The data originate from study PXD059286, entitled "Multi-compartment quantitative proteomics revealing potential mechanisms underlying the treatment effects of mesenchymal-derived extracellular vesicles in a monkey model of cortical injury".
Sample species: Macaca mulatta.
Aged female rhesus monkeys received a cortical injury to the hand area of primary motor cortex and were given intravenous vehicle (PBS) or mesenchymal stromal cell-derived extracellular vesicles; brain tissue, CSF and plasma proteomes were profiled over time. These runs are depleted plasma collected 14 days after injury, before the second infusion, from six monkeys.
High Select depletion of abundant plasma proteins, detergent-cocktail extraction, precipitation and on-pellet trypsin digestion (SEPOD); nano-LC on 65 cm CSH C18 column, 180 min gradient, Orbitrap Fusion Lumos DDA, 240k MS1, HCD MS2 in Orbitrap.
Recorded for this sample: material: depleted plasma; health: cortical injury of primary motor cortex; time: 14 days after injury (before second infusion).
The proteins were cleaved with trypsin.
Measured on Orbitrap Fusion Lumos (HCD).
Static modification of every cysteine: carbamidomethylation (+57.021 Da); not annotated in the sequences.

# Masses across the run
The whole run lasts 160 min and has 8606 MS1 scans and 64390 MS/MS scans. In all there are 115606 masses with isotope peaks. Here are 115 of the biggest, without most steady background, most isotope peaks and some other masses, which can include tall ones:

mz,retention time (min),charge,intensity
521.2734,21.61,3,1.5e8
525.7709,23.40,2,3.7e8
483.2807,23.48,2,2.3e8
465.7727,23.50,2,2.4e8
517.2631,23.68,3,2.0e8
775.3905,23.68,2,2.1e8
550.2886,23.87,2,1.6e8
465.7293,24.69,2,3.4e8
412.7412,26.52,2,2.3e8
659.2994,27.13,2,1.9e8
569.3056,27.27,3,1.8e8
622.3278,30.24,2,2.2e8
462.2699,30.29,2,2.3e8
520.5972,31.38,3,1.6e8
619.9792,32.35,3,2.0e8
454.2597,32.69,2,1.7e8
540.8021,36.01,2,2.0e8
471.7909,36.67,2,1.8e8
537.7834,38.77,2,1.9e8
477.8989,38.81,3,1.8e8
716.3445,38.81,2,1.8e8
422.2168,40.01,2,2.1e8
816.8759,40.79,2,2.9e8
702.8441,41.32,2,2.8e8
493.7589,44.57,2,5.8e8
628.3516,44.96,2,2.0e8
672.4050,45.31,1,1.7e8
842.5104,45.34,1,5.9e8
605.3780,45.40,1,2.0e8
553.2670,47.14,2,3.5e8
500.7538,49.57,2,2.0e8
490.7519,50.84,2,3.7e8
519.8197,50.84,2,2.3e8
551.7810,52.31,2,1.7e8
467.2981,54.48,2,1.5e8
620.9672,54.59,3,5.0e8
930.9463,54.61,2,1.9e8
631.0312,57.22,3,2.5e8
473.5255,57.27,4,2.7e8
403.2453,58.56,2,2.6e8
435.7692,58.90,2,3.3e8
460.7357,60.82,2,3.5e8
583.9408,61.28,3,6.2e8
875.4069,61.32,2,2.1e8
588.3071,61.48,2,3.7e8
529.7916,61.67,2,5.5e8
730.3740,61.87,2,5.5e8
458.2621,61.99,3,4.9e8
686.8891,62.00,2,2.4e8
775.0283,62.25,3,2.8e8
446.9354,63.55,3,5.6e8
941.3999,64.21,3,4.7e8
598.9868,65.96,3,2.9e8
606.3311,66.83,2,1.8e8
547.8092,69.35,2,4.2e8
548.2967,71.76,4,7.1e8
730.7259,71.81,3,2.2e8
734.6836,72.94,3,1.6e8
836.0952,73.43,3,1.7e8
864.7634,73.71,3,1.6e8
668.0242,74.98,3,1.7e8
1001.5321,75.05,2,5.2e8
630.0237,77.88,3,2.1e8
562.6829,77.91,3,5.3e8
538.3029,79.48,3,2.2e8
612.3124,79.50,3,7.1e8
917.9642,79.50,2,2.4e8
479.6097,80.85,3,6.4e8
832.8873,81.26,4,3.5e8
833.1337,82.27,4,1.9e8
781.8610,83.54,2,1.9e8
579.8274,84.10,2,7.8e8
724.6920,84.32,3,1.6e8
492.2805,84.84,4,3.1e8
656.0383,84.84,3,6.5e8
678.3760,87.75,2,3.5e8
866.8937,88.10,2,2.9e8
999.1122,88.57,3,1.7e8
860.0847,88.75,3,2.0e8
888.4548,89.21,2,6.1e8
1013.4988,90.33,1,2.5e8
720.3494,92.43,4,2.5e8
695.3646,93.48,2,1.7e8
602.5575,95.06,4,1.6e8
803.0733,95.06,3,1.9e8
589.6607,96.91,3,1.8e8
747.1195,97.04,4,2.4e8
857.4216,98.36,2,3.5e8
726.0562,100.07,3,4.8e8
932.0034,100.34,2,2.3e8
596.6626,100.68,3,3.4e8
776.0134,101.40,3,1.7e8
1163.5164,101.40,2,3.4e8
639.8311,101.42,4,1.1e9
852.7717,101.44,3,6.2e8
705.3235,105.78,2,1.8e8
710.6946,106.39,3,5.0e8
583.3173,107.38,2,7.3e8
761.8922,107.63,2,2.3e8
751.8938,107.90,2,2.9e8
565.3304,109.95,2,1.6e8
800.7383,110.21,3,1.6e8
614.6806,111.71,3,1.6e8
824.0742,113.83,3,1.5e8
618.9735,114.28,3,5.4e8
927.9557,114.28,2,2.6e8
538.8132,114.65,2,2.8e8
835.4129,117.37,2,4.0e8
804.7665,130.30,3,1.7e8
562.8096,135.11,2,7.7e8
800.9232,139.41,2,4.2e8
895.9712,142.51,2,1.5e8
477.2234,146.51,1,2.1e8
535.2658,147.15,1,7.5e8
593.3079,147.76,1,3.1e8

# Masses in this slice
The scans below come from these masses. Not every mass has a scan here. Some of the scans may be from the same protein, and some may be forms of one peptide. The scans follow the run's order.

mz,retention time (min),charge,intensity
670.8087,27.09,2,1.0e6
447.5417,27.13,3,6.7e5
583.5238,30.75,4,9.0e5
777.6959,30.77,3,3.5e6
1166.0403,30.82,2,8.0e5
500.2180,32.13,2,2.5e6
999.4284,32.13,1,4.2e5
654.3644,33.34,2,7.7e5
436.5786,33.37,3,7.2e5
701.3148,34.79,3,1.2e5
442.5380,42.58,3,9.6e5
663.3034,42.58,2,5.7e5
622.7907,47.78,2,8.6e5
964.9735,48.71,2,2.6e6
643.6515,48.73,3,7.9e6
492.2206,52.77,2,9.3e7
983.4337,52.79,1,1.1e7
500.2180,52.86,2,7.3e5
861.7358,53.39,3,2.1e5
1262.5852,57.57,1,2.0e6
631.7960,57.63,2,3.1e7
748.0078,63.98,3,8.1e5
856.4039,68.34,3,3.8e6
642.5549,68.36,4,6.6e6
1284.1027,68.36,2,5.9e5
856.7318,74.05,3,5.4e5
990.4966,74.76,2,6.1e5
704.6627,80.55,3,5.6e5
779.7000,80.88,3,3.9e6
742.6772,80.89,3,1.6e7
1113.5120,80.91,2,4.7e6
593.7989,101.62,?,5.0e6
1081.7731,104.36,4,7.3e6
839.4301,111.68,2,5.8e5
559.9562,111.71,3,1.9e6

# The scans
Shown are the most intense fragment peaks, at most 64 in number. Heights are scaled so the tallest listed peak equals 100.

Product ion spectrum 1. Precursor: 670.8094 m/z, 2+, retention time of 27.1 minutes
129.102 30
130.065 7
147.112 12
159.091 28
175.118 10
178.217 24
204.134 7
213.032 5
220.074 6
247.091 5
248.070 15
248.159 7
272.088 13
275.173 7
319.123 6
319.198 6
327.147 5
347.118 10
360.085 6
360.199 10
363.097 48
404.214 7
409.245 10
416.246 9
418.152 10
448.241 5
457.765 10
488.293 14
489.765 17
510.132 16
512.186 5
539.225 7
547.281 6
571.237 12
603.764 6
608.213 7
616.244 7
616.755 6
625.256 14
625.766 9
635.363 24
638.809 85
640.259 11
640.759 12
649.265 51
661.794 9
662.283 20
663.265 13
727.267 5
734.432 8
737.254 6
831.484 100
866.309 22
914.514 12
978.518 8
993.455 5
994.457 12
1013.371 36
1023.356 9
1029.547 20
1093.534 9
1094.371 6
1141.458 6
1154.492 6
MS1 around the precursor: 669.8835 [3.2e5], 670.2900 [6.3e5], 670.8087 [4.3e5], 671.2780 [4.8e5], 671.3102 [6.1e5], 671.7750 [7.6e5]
Top candidate: SCDM(ox)PVFKNAR (0.99)
From: Complement factor H (CFH, H9H3P6)
Ion assignments: 831.484 (y7) | 638.809 (p-CH4SO^2) | 363.097 (b3) | 635.363 (y5) | 1029.547 (y9-CH4SO) | 489.765 (y8^2) | 510.132 (b4) | 248.070 (b2) | 488.293 (y4) | 914.514 (y8-CH4SO) | 360.199 (y3) | 457.765 (y8-CH4SO^2) | 175.118 (y1) | 416.246 (y7^2) | 734.432 (y6) | 978.518 (y8) | 539.225 (b9-H2O^2) | 547.281 (y9^2) | 220.074 (a2)

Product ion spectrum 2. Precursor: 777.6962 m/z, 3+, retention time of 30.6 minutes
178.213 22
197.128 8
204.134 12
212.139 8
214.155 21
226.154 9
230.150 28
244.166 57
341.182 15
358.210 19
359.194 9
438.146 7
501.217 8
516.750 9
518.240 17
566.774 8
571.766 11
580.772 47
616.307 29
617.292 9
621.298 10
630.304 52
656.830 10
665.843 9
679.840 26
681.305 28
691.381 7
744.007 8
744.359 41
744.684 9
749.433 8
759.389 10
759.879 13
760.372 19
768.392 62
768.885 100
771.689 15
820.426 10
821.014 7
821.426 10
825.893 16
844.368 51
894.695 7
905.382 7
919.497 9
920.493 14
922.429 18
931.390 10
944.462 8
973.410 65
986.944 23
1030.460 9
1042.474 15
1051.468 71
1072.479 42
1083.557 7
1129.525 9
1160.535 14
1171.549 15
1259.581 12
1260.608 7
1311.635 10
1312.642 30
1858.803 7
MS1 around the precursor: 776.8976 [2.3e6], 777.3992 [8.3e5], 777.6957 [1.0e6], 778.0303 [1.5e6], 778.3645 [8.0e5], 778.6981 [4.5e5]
Top candidate: TKEEYRHSEVVEYYCNPK (0.99)
From: Complement factor H (CFH, H9H3P6)
Ion assignments: 1051.468 (y16^2) | 973.410 (y7) | 244.166 (y2) | 630.304 (b10^2) | 844.368 (y6) | 580.772 (b9^2) | 1072.479 (y8) | 744.359 (b12^2) | 681.305 (y5) | 230.150 (b2) | 679.840 (b11^2) | 986.944 (y15^2) | 358.210 (y3) | 922.429 (y14^2) | 518.240 (y4) | 825.893 (b13^2) | 1171.549 (y9) | 341.182 (b3-H2O) | 1042.474 (y16-H2O^2) | 771.689 (p-H2O^3) | 1160.535 (b9) | 571.766 (b9-H2O^2) | 621.298 (b10-H2O^2) | 226.154 (y2-H2O) | 359.194 (b3) | 501.217 (y4-NH3) | 944.462 (b7) | 212.139 (b2-H2O) | 438.146 (YCN internal)

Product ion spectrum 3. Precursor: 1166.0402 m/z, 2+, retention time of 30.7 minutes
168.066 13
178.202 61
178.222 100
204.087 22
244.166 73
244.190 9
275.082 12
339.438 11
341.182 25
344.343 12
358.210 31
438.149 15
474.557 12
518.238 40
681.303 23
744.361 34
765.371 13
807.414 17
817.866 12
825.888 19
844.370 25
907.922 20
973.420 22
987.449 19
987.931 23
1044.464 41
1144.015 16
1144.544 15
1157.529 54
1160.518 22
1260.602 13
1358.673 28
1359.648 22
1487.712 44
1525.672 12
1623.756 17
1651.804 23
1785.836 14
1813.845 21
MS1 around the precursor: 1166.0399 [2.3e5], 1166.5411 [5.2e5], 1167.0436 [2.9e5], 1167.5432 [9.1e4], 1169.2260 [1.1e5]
The same neutral mass as scan 2, in a different charge state and at about the same time. Recurring here: that scan's b12^2, b13^2, y2, y3, y4, y5, y6 and y7.
Top candidate: TKEEYRHSEVVEYYCNPK (0.90)
From: Complement factor H (CFH, H9H3P6)
Ion assignments: 244.166 (y2) | 1157.529 (p-NH3^2) | 1487.712 (b12) | 1044.464 (b16^2) | 518.238 (y4) | 744.361 (b12^2) | 358.210 (y3) | 1358.673 (b11) | 341.182 (b3-H2O) | 844.370 (y6) | 681.303 (y5) | 973.420 (y7) | 1813.845 (b14) | 825.888 (b13^2) | 987.449 (b15^2) | 438.149 (YCN internal) | 275.082 (CN internal)

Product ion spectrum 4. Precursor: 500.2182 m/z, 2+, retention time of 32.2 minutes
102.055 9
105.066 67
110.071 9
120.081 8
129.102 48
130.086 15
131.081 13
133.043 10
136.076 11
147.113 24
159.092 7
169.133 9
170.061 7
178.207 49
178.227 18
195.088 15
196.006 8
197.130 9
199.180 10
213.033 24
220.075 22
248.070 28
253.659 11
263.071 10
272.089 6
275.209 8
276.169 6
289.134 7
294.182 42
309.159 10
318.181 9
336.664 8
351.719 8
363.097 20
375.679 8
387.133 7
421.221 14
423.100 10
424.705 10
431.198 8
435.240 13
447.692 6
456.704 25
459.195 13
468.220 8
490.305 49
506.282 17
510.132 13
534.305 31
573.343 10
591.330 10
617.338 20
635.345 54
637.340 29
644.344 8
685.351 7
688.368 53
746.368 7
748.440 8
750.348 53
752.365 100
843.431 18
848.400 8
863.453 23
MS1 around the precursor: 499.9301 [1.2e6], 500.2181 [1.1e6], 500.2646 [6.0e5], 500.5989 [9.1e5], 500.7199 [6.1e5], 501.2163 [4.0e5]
Compared with scan 1, this peptide measures about 341.18 Da lighter. The peaks in common include scan 1's b2, b3 and b4. Moved by the same mass: scan 1's y4 to 147.113 (y1 here), y5 to 294.182 (y2 here), y7 to 490.305 (y4 here), y8 to 637.340 (y5 here).
Top candidate: SCDM(ox)PVFK (0.99)
From: Complement factor H (CFH, H9H3P6)
Ion assignments: 752.365 (y6) | 688.368 (y6-CH4SO) | 490.305 (y4) | 129.102 (y1-H2O) | 294.182 (y2) | 637.340 (y5) | 248.070 (b2) | 456.704 (y7^2) | 147.113 (y1) | 220.075 (a2) | 363.097 (b3) | 130.086 (y1-NH3) | 510.132 (b4) | 133.043 (imm(C(cam))) | 424.705 (y7-CH4SO^2) | 573.343 (y5-CH4SO) | 423.100 (CDM(ox) internal) | 468.220 (p-CH4SO^2) | 848.400 (y7-CH4SO) | 120.081 (imm(F)) | 276.169 (y2-H2O) | 447.692 (y7-H2O^2)

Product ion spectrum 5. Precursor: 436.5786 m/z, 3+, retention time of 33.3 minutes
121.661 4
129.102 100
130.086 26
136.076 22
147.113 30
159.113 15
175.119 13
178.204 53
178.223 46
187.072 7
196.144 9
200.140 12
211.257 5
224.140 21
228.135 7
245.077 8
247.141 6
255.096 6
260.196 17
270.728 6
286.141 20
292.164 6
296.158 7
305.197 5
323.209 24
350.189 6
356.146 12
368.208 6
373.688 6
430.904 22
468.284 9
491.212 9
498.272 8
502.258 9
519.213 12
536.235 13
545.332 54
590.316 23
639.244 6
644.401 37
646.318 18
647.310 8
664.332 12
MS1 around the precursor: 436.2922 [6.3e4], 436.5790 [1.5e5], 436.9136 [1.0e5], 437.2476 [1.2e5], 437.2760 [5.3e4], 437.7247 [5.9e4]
Top candidate: KDQ(deam)YKVGEVLK (0.95)
From: Complement factor H (CFH, H9H3P6)
Ion assignments: 129.102 (y1-H2O) | 545.332 (y5) | 644.401 (y6) | 147.113 (y1) | 130.086 (y1-NH3) | 590.316 (y10^2) | 430.904 (p-NH3^3) | 136.076 (imm(Y)) | 286.141 (VGE internal) | 646.318 (b5-H2O) | 260.196 (y2) | 536.235 (b4) | 664.332 (b5) | 356.146 (b3-NH3) | 519.213 (b4-NH3) | 468.284 (y8^2) | 647.310 (b5-NH3) | 245.077 (DQ(deam) internal) | 187.072 (GE internal) | 373.688 (b6-NH3^2) | 292.164 (YK internal)

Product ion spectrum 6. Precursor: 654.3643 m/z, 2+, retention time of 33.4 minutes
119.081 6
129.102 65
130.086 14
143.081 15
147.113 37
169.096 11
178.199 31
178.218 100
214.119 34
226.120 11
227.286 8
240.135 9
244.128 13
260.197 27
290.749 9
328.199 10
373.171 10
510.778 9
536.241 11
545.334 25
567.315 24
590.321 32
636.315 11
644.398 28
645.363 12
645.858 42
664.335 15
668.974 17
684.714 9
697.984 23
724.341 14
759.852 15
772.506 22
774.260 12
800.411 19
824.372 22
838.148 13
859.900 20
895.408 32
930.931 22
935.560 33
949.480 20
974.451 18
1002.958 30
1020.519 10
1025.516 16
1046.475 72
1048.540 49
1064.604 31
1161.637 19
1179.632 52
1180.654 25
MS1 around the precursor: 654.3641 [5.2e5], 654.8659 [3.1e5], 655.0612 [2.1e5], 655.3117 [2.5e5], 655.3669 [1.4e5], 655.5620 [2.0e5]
Same neutral mass as scan 5, at another charge and at about the same time. Shared peaks include scan 5's b4, b5, y1, y2, y5, y6 and y10^2.
Top candidate: KDQ(deam)YKVGEVLK (0.99)
From: Complement factor H (CFH, H9H3P6)
Ion assignments: 129.102 (y1-H2O) | 1179.632 (y10) | 1048.540 (b9) | 645.858 (p-NH3^2) | 147.113 (y1) | 935.560 (y8) | 590.321 (y10^2) | 1064.604 (y9) | 644.398 (y6) | 260.197 (y2) | 545.334 (y5) | 772.506 (y7) | 949.480 (b8) | 1161.637 (b10) | 664.335 (b5) | 130.086 (y1-NH3) | 244.128 (b2) | 645.363 (p-H2O^2) | 226.120 (b2-H2O) | 536.241 (b4) | 373.171 (b3)

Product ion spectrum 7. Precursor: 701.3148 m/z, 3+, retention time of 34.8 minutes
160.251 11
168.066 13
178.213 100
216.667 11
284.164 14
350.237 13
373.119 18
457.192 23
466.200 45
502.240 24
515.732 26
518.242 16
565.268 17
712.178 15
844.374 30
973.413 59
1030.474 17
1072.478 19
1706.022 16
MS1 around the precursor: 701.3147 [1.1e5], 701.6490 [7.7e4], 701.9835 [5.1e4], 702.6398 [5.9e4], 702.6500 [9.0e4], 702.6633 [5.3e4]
Compared with scan 3, the neutral mass is about 229.14 Da lighter. Shared peaks include that scan's y4, y6 and y7.
Top candidate: EEYRHSEVVEYYCNPK (0.90)
From: Complement factor H (CFH, H9H3P6)
Ion assignments: 973.413 (y7) | 466.200 (b7^2) | 844.374 (y6) | 515.732 (b8^2) | 457.192 (b7-H2O^2) | 1072.478 (y8) | 565.268 (b9^2) | 1030.474 (b8) | 518.242 (y4)

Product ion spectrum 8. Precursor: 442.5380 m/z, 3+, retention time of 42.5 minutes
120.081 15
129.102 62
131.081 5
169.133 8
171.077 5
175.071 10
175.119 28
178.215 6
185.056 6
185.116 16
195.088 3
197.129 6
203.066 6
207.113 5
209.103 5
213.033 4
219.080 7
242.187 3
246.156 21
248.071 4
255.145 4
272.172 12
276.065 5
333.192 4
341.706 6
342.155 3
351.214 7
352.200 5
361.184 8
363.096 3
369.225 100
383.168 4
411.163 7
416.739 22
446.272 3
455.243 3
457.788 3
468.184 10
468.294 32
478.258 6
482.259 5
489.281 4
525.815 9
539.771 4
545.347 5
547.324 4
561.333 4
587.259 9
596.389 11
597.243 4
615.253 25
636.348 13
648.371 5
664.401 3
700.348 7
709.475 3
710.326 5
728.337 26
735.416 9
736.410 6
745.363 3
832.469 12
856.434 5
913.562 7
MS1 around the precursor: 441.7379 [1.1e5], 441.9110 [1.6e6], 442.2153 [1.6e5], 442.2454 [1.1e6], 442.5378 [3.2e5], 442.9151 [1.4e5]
Relative to scan 1, the neutral mass is about 15.01 Da lighter. Shared peaks include scan 1's b2, b3 and y1. Moved by the same mass, divided by the ion's charge: scan 1's y8^2 to 482.259, y9^2 to 539.771.
Top candidate: SCDMPVFKN(deam)AR (0.99)
From: Complement factor H (CFH, H9H3P6)
Ion assignments: 175.119 (y1) | 416.739 (y7^2) | 246.156 (y2) | 120.081 (imm(F)) | 636.348 (y5) | 832.469 (y7) | 735.416 (y6) | 361.184 (y3) | 482.259 (y8^2) | 248.071 (b2) | 539.771 (y9^2) | 489.281 (y4) | 363.096 (b3)

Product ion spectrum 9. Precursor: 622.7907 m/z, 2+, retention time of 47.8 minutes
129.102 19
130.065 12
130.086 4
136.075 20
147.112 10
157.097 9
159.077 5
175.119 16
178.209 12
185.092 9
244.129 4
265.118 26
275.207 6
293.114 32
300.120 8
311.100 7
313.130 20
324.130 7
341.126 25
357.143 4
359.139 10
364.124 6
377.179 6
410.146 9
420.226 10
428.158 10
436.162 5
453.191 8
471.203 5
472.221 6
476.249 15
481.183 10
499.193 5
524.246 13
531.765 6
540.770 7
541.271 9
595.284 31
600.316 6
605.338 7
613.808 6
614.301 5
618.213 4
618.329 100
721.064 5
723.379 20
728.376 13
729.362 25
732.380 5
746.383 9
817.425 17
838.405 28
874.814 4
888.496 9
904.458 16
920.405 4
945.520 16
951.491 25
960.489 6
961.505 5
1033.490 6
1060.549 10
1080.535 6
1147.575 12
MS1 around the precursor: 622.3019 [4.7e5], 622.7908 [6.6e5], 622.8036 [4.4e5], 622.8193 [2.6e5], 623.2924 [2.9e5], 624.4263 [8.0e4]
Top candidate: N(-nh3)GWSAQPTCIK (0.85) / something else (0.15)
From: Complement factor H (CFH, H9H3P6)
Ion assignments: 618.329 (y5) | 341.126 (b3) | 729.362 (y6-NH3) | 313.130 (a3) | 129.102 (y1-H2O) | 817.425 (y7) | 904.458 (y8) | 728.376 (y6-H2O) | 1147.575 (y10) | 420.226 (y3) | 147.112 (y1) | 481.183 (b5-H2O) | 428.158 (b4) | 359.139 (PTC internal) | 410.146 (b4-H2O) | 746.383 (y6) | 600.316 (y5-H2O) | 472.221 (PTCI internal) | 471.203 (a5) | 499.193 (b5) | 130.086 (y1-NH3)

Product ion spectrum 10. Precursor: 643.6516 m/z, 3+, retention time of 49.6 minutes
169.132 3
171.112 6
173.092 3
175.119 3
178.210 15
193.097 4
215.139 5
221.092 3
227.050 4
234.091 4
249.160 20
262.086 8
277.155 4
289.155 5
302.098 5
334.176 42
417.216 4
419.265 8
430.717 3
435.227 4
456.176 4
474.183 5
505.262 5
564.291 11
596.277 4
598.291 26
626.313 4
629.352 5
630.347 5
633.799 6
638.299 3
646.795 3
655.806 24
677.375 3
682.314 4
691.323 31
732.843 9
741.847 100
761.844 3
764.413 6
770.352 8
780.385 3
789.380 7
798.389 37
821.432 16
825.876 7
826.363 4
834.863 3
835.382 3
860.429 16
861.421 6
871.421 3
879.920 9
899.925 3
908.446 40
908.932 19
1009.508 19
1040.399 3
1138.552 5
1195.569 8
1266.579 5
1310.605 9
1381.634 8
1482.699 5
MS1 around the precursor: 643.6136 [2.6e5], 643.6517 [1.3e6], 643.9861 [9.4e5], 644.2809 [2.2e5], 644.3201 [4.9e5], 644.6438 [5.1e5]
Top candidate: LGYITADGETSGSITCRK (0.99)
From: Complement factor H (CFH, H9H3P6)
Ion assignments: 741.847 (y14^2) | 334.176 (b3) | 798.389 (y15^2) | 691.323 (y13^2) | 598.291 (y11^2) | 655.806 (y12^2) | 249.160 (YI-CO internal) | 1009.508 (y9) | 821.432 (y7) | 564.291 (y4) | 1310.605 (y12) | 879.920 (y16^2) | 732.843 (y14-H2O^2) | 1381.634 (y13) | 1195.569 (y11) | 262.086 (TC internal) | 789.380 (y15-H2O^2) | 764.413 (y6) | 171.112 (b2) | 215.139 (IT internal) | 1138.552 (y10) | 505.262 (y9^2) | 1482.699 (y14) | 302.098 (DGE internal) | 682.314 (y13-H2O^2) | 277.155 (YI internal) | 193.097 (GY-CO internal) | 234.091 (TC-CO internal) | 435.227 (GYIT internal) | 871.421 (y16-NH3^2) | 173.092 (TA internal) | 646.795 (y12-H2O^2) | 221.092 (GY internal) | 899.925 (y17-NH3^2) | 677.375 (y5)

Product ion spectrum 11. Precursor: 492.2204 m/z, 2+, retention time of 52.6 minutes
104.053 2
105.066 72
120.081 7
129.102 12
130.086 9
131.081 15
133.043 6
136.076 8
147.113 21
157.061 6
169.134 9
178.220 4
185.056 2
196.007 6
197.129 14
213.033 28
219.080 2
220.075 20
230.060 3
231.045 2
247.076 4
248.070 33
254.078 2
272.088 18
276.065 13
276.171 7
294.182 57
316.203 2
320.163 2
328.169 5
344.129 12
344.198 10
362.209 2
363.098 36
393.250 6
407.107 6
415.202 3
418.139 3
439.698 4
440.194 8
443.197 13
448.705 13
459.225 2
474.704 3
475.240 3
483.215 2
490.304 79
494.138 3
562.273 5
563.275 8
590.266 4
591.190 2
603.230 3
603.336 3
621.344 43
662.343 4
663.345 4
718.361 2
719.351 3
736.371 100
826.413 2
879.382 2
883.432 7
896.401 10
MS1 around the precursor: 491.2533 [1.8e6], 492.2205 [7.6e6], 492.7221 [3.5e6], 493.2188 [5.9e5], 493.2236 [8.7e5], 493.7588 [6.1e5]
Compared with scan 4, this peptide measures about 16.00 Da lighter. Recurring here: scan 4's b2, b3, y1, y2 and y4. Shifted by that mass, divided by the ion's charge: scan 4's b4 to 494.138, y5 to 621.344, y6 to 736.371, y7^2 to 448.705.
Top candidate: SCDMPVFK (0.99)
From: Complement factor H (CFH, H9H3P6)
Ion assignments: 736.371 (y6) | 490.304 (y4) | 294.182 (y2) | 621.344 (y5) | 363.098 (b3) | 248.070 (b2) | 147.113 (y1) | 220.075 (a2) | 197.129 (PV internal) | 443.197 (DMPV internal) | 448.705 (y7^2) | 276.065 (CD internal) | 129.102 (y1-H2O) | 344.129 (DMP internal) | 344.198 (PVF internal) | 896.401 (y7) | 169.134 (PV-CO internal) | 130.086 (y1-NH3) | 440.194 (y7-NH3^2) | 120.081 (imm(F)) | 276.171 (y2-H2O) | 393.250 (y3) | 407.107 (CDM internal) | 133.043 (imm(C(cam))) | 328.169 (MPV internal) | 439.698 (y7-H2O^2) | 247.076 (DM internal) | 475.240 (MPVF internal) | 719.351 (y6-NH3) | 230.060 (b2-H2O) | 494.138 (b4) | 718.361 (y6-H2O) | 879.382 (y7-NH3) | 483.215 (p-H2O^2) | 104.053 (imm(M)) | 219.080 (DM-CO internal) | 591.190 (b5)

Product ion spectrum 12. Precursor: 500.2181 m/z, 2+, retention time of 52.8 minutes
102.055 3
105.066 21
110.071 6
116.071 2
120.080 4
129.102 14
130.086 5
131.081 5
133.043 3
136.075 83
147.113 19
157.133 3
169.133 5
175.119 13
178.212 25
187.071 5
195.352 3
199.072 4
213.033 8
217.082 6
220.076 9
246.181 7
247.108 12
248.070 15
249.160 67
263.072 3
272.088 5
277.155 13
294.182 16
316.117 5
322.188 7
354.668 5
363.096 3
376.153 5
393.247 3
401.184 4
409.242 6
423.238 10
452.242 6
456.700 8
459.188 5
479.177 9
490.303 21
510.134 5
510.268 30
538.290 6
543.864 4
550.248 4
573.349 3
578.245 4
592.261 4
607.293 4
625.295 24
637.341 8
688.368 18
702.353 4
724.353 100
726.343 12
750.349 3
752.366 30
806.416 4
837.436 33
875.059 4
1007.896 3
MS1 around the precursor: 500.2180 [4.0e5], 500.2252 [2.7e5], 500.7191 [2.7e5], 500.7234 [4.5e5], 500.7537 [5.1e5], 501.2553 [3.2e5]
Same precursor as scan 4, but 21 min later. Recurring here: that scan's b3, b4, y1, y2, y4, y5, y6 and y7^2.
Top candidate: SCDM(ox)PVFK (0.99)
From: Complement factor H (CFH, H9H3P6)
Ion assignments: 752.366 (y6) | 490.303 (y4) | 147.113 (y1) | 688.368 (y6-CH4SO) | 294.182 (y2) | 248.070 (b2) | 129.102 (y1-H2O) | 277.155 (y2-NH3) | 220.076 (a2) | 637.341 (y5) | 456.700 (y7^2) | 510.134 (b4) | 459.188 (DM(ox)PV internal) | 130.086 (y1-NH3) | 120.080 (imm(F)) | 133.043 (imm(C(cam))) | 363.096 (b3) | 393.247 (y3)
Probable co-eluting peptide: YLGEEYVK/2 at m/z 500.75, with 246.181 (y2) | 409.242 (y3) | 538.290 (y4) | 592.261 (b5) | 724.353 (y6) | 837.436 (y7)

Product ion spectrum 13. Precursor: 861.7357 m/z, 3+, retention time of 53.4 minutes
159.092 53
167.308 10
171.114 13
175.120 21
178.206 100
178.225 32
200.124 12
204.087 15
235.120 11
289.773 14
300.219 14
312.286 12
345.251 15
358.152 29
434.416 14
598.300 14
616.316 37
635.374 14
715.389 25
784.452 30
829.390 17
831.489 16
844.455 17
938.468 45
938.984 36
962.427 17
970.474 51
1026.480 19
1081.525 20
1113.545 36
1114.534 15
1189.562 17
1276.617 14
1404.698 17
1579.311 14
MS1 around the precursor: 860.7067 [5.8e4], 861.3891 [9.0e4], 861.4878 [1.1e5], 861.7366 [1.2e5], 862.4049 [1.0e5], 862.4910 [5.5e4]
Compared with scan 1, this peptide measures about 1242.58 Da heavier. Shared peaks include scan 1's y1, y5 and y7.
Top candidate: NGWSAQPTCIKSCDM(ox)PVFKNAR (0.60) / something else (0.40)
From: Complement factor H (CFH, H9H3P6), if the peptide is right
Ion assignments: 159.092 (imm(W)) | 970.474 (y16^2) | 938.468 (y16-CH4SO^2) | 1113.545 (y19^2) | 358.152 (b3) | 175.120 (y1) | 831.489 (y7) | 1276.617 (y11-CH4SO) | 635.374 (y5)

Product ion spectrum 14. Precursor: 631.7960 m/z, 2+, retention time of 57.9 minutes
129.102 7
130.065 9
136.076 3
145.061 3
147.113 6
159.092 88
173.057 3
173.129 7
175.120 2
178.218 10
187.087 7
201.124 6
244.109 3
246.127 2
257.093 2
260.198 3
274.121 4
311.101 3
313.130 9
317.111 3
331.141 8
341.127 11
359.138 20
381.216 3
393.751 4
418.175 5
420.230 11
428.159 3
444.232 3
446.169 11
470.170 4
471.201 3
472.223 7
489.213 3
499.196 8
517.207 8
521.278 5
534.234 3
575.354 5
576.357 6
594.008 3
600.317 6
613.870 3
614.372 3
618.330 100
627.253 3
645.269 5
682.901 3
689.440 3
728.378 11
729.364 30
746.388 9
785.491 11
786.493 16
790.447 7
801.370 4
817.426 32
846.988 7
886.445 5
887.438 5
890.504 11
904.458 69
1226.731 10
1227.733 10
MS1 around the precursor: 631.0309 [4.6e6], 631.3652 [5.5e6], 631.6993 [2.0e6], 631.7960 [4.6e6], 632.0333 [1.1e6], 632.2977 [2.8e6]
Relative to scan 9, the neutral mass is about 18.01 Da heavier. Recurring here: scan 9's y1, y3, y5, y6, y7 and y8. Moved by the same mass: that scan's b3 to 359.138, b4 to 446.169, b5 to 517.207.
Top candidate: N(deam)GWSAQPTCIK (0.99)
From: Complement factor H (CFH, H9H3P6)
Ion assignments: 618.330 (y5) | 159.092 (imm(W)) | 904.458 (y8) | 817.426 (y7) | 729.364 (y6-NH3) | 359.138 (b3) | 420.230 (y3) | 446.169 (b4) | 341.127 (b3-H2O) | 728.378 (y6-H2O) | 746.388 (y6) | 499.196 (b5-H2O) | 331.141 (a3) | 517.207 (b5) | 129.102 (y1-H2O) | 472.223 (PTCI internal) | 147.113 (y1) | 600.317 (y5-H2O) | 887.438 (y8-NH3) | 645.269 (b6) | 521.278 (y4) | 418.175 (a4) | 886.445 (y8-H2O) | 274.121 (WS internal) | 627.253 (b6-H2O) | 428.159 (b4-H2O) | 260.198 (y2) | 173.057 (b2) | 244.109 (GW internal) | 145.061 (a2) | 489.213 (a5) | 246.127 (WS-CO internal)

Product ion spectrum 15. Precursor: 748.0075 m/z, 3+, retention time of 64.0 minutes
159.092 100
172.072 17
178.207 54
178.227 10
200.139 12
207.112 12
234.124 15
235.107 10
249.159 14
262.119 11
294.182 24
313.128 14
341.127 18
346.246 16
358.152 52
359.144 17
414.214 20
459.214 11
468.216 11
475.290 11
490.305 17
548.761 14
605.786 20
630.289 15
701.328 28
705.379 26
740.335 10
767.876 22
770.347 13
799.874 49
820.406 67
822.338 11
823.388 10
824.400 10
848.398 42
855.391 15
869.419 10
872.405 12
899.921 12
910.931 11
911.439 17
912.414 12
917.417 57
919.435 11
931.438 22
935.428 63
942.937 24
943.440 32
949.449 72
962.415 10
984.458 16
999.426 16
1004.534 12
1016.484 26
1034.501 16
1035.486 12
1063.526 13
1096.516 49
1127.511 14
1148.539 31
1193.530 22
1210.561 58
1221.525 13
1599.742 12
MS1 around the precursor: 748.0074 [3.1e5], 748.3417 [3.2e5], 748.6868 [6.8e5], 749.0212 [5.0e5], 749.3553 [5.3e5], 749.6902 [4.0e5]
Top candidate: NGWSAQPTCIKSCDM(ox)PVFK (0.90)
From: Complement factor H (CFH, H9H3P6)
Ion assignments: 159.092 (imm(W)) | 358.152 (b3) | 799.874 (y13^2) | 943.440 (y16^2 M+1) | 942.937 (y16^2) | 294.182 (y2) | 767.876 (y13-CH4SO^2) | 341.127 (b3-NH3) | 490.305 (y4) | 172.072 (b2) | 999.426 (y8) | 855.391 (y14-NH3^2) | 1063.526 (y9-CH4SO)
Probable co-eluting peptide: LYHSEAFSVNFEDTEEAKK/3 at m/z 748.69, with 346.246 (y3) | 414.214 (b3) | 475.290 (y4) | 630.289 (b5) | 701.328 (b6) | 705.379 (y6) | 820.406 (y7) | 848.398 (b7) | 935.428 (b8) | 949.449 (y8) | 1034.501 (b9) | 1096.516 (y9) | 1148.539 (b10) | 1210.561 (y10)

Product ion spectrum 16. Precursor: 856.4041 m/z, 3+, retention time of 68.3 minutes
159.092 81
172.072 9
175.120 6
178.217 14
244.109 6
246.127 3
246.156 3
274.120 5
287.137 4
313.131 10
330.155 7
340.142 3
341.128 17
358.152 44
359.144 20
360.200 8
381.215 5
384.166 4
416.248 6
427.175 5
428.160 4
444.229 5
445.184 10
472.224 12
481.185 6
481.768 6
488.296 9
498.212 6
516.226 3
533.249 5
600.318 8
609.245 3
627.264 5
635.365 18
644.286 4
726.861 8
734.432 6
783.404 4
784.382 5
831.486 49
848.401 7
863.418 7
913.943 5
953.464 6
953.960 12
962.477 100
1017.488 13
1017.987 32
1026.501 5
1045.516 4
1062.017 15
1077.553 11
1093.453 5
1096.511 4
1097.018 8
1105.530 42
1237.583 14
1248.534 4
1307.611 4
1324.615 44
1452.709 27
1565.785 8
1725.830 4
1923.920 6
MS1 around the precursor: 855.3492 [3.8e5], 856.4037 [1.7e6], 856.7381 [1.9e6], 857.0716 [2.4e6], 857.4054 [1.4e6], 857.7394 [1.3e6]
Compared with scan 15, the neutral mass is about 325.19 Da heavier. Recurring here: scan 15's b2 and b3. Shifted by that mass, divided by the ion's charge: scan 15's y8 to 1324.615 (y11 here), y13^2 to 962.477 (y16^2 here), y16^2 to 1105.530 (y19^2 here).
Top candidate: NGWSAQPTCIKSCDMPVFKNAR (0.99)
From: Complement factor H (CFH, H9H3P6)
Ion assignments: 962.477 (y16^2) | 159.092 (imm(W)) | 831.486 (y7) | 1324.615 (y11) | 358.152 (b3) | 1105.530 (y19^2) | 1017.987 (y17-NH3^2) | 1452.709 (y12) | 635.365 (y5) | 341.128 (b3-NH3) | 1062.017 (y18^2) | 1237.583 (y10) | 1017.488 (y17-H2O^2) | 953.960 (y16-NH3^2) | 472.224 (PTCI internal) | 1077.553 (y9) | 445.184 (b4) | 172.072 (b2) | 488.296 (y4) | 1097.018 (y19-NH3^2) | 1565.785 (y13) | 360.200 (y3) | 726.861 (y12^2) | 600.318 (PTCIK internal) | 863.418 (y14^2) | 330.155 (a3) | 244.109 (GW internal) | 481.768 (y8^2) | 498.212 (b5-H2O) | 734.432 (y6) | 1923.920 (y16) | 953.464 (y16-H2O^2) | 416.248 (y7^2) | 175.120 (y1) | 1026.501 (y17^2) | 274.120 (WS internal) | 427.175 (b4-H2O) | 913.943 (y15^2) | 428.160 (b4-NH3) | 783.404 (y13^2) | 644.286 (b6) | 287.137 (SAQ internal) | 1725.830 (y14) | 246.156 (y2) | 246.127 (WS-CO internal) | 516.226 (b5) | 340.142 (b3-H2O)

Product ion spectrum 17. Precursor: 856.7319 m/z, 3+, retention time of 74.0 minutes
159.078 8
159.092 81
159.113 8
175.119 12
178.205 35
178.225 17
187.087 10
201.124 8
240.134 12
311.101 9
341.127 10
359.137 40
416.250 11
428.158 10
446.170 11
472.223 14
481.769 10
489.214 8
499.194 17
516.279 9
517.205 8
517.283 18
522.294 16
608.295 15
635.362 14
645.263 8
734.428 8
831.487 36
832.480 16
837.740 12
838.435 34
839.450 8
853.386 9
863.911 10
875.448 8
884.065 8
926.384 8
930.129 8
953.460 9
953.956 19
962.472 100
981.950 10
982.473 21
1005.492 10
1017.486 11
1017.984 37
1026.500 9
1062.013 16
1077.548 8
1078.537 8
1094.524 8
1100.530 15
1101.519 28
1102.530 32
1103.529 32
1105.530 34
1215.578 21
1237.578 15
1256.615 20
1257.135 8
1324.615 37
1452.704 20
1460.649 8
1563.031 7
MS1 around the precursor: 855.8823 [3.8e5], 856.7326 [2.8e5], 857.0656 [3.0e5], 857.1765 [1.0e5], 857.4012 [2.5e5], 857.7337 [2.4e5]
Compared with scan 16, this peptide measures about 0.98 Da heavier. The peaks in common include that scan's y9, y10, y11, y12, y16^2, y17^2, y18^2 and y19^2. Moved by the same mass: scan 16's b3 to 359.137, b4 to 446.170, b5 to 517.205, b6 to 645.263.
Top candidate: N(deam)GWSAQPTCIKSCDMPVFKNAR (0.98)
From: Complement factor H (CFH, H9H3P6)
Ion assignments: 962.472 (y16^2) | 159.092 (imm(W)) | 359.137 (b3) | 1017.984 (y17-NH3^2) | 1324.615 (y11) | 831.487 (y7) | 1105.530 (y19^2) | 1452.704 (y12) | 953.956 (y16-NH3^2) | 499.194 (b5-H2O) | 1062.013 (y18^2) | 1237.578 (y10) | 472.223 (PTCI internal) | 635.362 (y5) | 175.119 (y1) | 1017.486 (y17-H2O^2) | 416.250 (y7^2) | 446.170 (b4) | 481.769 (y8^2) | 341.127 (b3-H2O) | 428.158 (b4-H2O) | 1026.500 (y17^2) | 953.460 (y16-H2O^2) | 645.263 (b6) | 734.428 (y6) | 1077.548 (y9) | 517.205 (b5) | 159.078 (SA internal)

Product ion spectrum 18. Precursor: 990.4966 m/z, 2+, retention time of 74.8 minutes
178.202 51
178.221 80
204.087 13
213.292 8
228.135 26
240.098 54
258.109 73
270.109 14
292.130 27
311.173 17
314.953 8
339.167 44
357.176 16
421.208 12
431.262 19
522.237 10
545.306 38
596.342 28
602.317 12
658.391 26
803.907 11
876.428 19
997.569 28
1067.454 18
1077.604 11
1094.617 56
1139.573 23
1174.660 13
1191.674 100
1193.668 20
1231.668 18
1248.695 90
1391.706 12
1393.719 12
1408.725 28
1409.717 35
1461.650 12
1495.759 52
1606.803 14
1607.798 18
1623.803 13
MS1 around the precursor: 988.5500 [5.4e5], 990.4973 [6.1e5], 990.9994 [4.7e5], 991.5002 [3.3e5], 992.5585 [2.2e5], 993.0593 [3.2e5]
Top candidate: no peptide assigned

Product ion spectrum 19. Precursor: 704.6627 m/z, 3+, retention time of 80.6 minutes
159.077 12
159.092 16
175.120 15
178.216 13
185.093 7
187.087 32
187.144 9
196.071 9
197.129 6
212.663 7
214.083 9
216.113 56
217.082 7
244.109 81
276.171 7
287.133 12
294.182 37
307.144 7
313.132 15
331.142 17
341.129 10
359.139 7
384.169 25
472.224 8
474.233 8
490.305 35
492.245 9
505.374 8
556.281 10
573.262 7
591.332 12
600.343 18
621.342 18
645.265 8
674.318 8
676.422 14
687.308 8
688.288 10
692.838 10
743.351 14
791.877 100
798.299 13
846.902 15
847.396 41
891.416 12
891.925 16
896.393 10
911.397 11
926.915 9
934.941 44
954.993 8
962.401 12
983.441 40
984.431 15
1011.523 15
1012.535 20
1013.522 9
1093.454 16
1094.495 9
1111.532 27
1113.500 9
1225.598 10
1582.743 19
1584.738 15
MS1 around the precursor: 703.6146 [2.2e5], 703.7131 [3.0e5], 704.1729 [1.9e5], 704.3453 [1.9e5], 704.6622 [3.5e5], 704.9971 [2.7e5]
Against scan 11, the neutral mass is about 1128.54 Da heavier. Shared peaks include that scan's y2, y4, y5 and y7.
Top candidate: GWSAQPTCIKSCDMPVFK (0.99)
From: Complement factor H (CFH, H9H3P6)
Ion assignments: 791.877 (y13^2) | 244.109 (b2) | 216.113 (a2) | 934.941 (y16^2) | 847.396 (y14-NH3^2) | 983.441 (y8) | 294.182 (y2) | 490.305 (y4) | 1111.532 (y9) | 384.169 (b4-H2O) | 1582.743 (y13) | 621.342 (y5) | 331.142 (b3) | 891.925 (y15^2 M+1) | 159.092 (imm(W)) | 984.431 (b9-NH3) | 313.132 (b3-H2O) | 846.902 (y14-H2O^2) | 743.351 (y12^2) | 159.077 (SA internal) | 891.416 (y15^2) | 287.133 (SAQ internal) | 692.838 (y11^2) | 896.393 (y7) | 341.129 (PTC-H2O internal) | 556.281 (b10-H2O^2) | 1094.495 (y9-NH3) | 472.224 (PTCI internal) | 359.139 (PTC internal) | 276.171 (y2-H2O) | 197.129 (y3^2)

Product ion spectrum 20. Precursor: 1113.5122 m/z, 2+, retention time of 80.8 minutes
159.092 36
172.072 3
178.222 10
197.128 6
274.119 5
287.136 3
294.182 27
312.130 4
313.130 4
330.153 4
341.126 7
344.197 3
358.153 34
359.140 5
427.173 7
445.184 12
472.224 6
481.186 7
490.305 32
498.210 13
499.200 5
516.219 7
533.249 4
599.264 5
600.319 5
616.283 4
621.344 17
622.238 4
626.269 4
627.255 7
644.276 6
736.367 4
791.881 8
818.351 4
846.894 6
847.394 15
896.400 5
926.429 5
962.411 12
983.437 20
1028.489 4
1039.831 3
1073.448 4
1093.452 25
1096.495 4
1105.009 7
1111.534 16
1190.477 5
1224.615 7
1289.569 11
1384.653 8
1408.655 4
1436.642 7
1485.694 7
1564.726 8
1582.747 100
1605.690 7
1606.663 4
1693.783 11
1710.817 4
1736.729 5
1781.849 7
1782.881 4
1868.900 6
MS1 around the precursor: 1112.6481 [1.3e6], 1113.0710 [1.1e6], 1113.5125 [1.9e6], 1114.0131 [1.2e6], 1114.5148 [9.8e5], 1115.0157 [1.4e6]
Compared with scan 15, this peptide measures about 15.99 Da lighter. Shared peaks include scan 15's b2, b3, y2 and y4. Shifted by that mass, divided by the ion's charge: that scan's y8 to 983.437, y13^2 to 791.881.
Top candidate: NGWSAQPTCIKSCDMPVFK (0.99)
From: Complement factor H (CFH, H9H3P6)
Ion assignments: 1582.747 (y13) | 159.092 (imm(W)) | 358.153 (b3) | 490.305 (y4) | 294.182 (y2) | 983.437 (y8) | 621.344 (y5) | 1111.534 (y9) | 847.394 (y14-NH3^2) | 498.210 (b5-H2O) | 445.184 (b4) | 1693.783 (y14-NH3) | 1564.726 (y13-H2O) | 791.881 (y13^2) | 1384.653 (y11) | 1224.615 (y10) | 427.173 (b4-H2O) | 1485.694 (y12) | 341.126 (b3-NH3) | 1781.849 (y15) | 516.219 (b5) | 1105.009 (p-NH3^2) | 627.255 (b6-NH3) | 1605.690 (b14) | 846.894 (y14-H2O^2) | 1868.900 (y16) | 644.276 (b6) | 197.128 (PV internal) | 472.224 (PTCI internal) | 600.319 (PTCIK internal) | 499.200 (b5-NH3) | 896.400 (y7) | 359.140 (PTC internal) | 1736.729 (b15) | 274.119 (WS internal) | 926.429 (y16-NH3^2) | 626.269 (b6-H2O) | 616.283 (a6) | 330.153 (a3) | 736.367 (y6) | 1710.817 (y14) | 344.197 (PVF internal) | 172.072 (b2) | 287.136 (SAQ internal)

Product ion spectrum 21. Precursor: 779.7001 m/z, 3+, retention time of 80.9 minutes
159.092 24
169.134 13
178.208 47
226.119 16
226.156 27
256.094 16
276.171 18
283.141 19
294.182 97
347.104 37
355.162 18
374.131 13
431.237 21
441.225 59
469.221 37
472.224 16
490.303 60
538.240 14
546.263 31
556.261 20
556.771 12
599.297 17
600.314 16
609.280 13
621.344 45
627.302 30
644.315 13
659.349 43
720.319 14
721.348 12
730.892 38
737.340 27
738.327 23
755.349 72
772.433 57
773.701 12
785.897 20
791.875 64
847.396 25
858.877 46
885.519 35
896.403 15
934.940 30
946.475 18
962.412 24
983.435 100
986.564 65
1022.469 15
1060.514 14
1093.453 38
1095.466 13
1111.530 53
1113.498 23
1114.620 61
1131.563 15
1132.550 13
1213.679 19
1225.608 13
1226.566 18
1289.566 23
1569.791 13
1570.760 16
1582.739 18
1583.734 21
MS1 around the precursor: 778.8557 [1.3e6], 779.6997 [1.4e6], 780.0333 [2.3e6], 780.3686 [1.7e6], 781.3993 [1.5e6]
Against scan 20, the neutral mass is about 111.07 Da heavier. The peaks in common include scan 20's y2, y4, y5, y7, y8, y9, y13 and y13^2. Shifted by that mass: that scan's b2 to 283.141 (b3 here), b3 to 469.221 (b4 here), b6 to 755.349 (b7 here).
Top candidate: KN(-nh3)GWSAQPTCIKSCDMPVFK (0.55) / KNGWSAQ(-nh3)PTCIKSCDMPVFK (0.10) / something else (0.35)
From: Complement factor H (CFH, H9H3P6), if the peptide is right
Ion assignments (top candidate): 983.435 (y8) | 294.182 (y2) | 755.349 (b7) | 791.875 (y13^2) | 490.303 (y4) | 441.225 (a4) | 1111.530 (y9) | 858.877 (b15^2) | 621.344 (y5) | 469.221 (b4) | 934.940 (y16^2) | 737.340 (b7-H2O) | 847.396 (y14-NH3^2) | 159.092 (imm(W)) | 738.327 (b7-NH3) | 1583.734 (y13 M+1) | 283.141 (b3) | 1582.739 (y13) | 276.171 (y2-H2O) | 1226.566 (b11) | 472.224 (PTCI internal) | 226.119 (b2) | 1022.469 (b18^2) | 896.403 (y7) | 538.240 (b5-H2O) | 609.280 (b6-H2O) | 1095.466 (b10-H2O) | 721.348 (b13^2) | 773.701 (p-H2O^3)

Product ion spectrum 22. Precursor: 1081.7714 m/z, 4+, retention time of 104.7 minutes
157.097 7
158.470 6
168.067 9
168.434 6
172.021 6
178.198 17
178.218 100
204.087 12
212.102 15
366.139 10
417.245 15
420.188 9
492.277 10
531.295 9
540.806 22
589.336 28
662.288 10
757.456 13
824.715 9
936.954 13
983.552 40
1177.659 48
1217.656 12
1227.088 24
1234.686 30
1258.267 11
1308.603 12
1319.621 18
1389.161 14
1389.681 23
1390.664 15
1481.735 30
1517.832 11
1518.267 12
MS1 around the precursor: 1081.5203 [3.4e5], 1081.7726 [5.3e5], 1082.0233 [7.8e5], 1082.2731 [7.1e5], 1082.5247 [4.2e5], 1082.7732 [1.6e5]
Top candidate: VGPNSVQCYHFGLSPDLPTCKEQ(deam)VQSCGPPPELLNGNVK (0.45) / VGPNSVQCYHFGLSPDLPTCKEQVQSCGPPPELLNGNVK picked at isotope +1 (0.15) / VGPNSVQCYHFGLSPDLPTCKEQVQ(deam)SCGPPPELLNGNVK (0.15) / VGPN(deam)SVQCYHFGLSPDLPTCKEQVQSCGPPPELLNGNVK (0.10) / something else (0.15)
From: Complement factor H (CFH, H9H3P6)
Ion assignments (top candidate): 1177.659 (y11) | 983.552 (y9) | 1234.686 (y12) | 1481.735 (y14) | 589.336 (y11^2) | 1227.088 (y22^2) | 1389.681 (y25^2) | 540.806 (y10^2) | 1319.621 (y35^3) | 212.102 (PN internal) | 417.245 (y4) | 757.456 (y7) | 1518.267 (y28^2) | 1308.603 (b23^2) | 1217.656 (y12-NH3) | 492.277 (y9^2) | 531.295 (y5) | 157.097 (b2)

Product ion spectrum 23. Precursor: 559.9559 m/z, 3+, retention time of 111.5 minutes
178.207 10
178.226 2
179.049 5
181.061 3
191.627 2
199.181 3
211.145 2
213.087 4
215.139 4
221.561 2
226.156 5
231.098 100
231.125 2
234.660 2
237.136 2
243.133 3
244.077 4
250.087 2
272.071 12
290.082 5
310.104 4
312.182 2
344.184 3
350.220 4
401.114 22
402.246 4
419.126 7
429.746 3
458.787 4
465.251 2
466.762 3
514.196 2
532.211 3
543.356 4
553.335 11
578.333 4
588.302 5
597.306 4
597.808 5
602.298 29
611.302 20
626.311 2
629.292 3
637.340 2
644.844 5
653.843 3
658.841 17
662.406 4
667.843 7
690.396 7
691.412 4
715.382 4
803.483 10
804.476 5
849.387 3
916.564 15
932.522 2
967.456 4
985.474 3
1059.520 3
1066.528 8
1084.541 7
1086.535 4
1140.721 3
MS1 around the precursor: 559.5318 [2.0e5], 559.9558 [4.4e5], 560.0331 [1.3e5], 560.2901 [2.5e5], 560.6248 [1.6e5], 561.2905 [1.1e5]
Top candidate: ECELPKIDVHLLPD (0.99)
From: Complement factor H (CFH, H9H3P6)
Ion assignments: 231.098 (y2) | 602.298 (b10-H2O^2) | 401.114 (b3-H2O) | 611.302 (b10^2) | 658.841 (b11-H2O^2) | 272.071 (b2-H2O) | 553.335 (PKIDV internal) | 1066.528 (b9-H2O) | 419.126 (b3) | 667.843 (b11^2) | 1084.541 (b9) | 690.396 (PKIDVH internal) | 290.082 (b2) | 226.156 (PK internal) | 967.456 (b8-H2O) | 715.382 (b12-H2O^2) | 350.220 (VHL internal) | 213.087 (y2-H2O) | 532.211 (b4) | 344.184 (y3) | 985.474 (b8) | 465.251 (IDVH internal) | 237.136 (VH internal) | 514.196 (b4-H2O) | 211.145 (LP internal)

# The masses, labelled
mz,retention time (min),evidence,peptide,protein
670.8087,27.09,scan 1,SCDM(ox)PVFKNAR,CFH
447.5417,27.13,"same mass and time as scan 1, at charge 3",SCDM(ox)PVFKNAR,CFH
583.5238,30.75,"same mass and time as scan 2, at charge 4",TKEEYRHSEVVEYYCNPK,CFH
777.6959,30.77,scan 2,TKEEYRHSEVVEYYCNPK,CFH
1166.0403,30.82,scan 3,TKEEYRHSEVVEYYCNPK,CFH
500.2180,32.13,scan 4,SCDM(ox)PVFK,CFH
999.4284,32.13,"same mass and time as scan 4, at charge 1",SCDM(ox)PVFK,CFH
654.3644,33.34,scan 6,KDQ(deam)YKVGEVLK,CFH
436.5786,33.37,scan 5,KDQ(deam)YKVGEVLK,CFH
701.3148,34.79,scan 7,EEYRHSEVVEYYCNPK,CFH
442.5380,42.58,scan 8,SCDMPVFKN(deam)AR,CFH
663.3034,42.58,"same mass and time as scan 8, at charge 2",SCDMPVFKN(deam)AR,CFH
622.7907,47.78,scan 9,N(-nh3)GWSAQPTCIK,CFH
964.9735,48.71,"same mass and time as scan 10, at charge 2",LGYITADGETSGSITCRK,CFH
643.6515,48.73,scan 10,LGYITADGETSGSITCRK,CFH
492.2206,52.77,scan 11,SCDMPVFK,CFH
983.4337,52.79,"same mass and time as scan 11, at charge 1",SCDMPVFK,CFH
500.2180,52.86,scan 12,SCDM(ox)PVFK,CFH
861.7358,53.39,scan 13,NGWSAQPTCIKSCDM(ox)PVFKNAR (uncertain),"CFH, if the peptide is right"
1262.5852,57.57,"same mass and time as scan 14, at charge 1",N(deam)GWSAQPTCIK,CFH
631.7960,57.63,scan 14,N(deam)GWSAQPTCIK,CFH
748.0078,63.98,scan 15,NGWSAQPTCIKSCDM(ox)PVFK,CFH
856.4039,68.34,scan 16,NGWSAQPTCIKSCDMPVFKNAR,CFH
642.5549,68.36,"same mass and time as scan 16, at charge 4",NGWSAQPTCIKSCDMPVFKNAR,CFH
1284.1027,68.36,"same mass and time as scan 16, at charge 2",NGWSAQPTCIKSCDMPVFKNAR,CFH
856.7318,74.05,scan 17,N(deam)GWSAQPTCIKSCDMPVFKNAR,CFH
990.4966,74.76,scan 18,not assigned,-
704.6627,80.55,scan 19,GWSAQPTCIKSCDMPVFK,CFH
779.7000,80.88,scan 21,KN(-nh3)GWSAQPTCIKSCDMPVFK (uncertain),"CFH, if the peptide is right"
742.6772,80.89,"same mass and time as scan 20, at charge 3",NGWSAQPTCIKSCDMPVFK,CFH
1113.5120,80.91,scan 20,NGWSAQPTCIKSCDMPVFK,CFH
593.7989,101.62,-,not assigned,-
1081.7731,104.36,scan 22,VGPNSVQCYHFGLSPDLPTCKEQ(deam)VQSCGPPPELLNGNVK (modification uncertain),CFH
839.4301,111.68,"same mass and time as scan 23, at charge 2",ECELPKIDVHLLPD,CFH
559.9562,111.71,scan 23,ECELPKIDVHLLPD,CFH

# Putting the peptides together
- Scans 1, 2, 3, 4, 5, 6, 7, 8, 9, 10, 11, 12, 14, 15, 16, 17, 19, 20, 22 and 23: 12 peptides of Complement factor H (CFH, H9H3P6). These scans cover residues 479-518, 568-581, 584-594, 604-642 and 645-662 of its 1235 residues. Scans 13 and 21 may belong here too.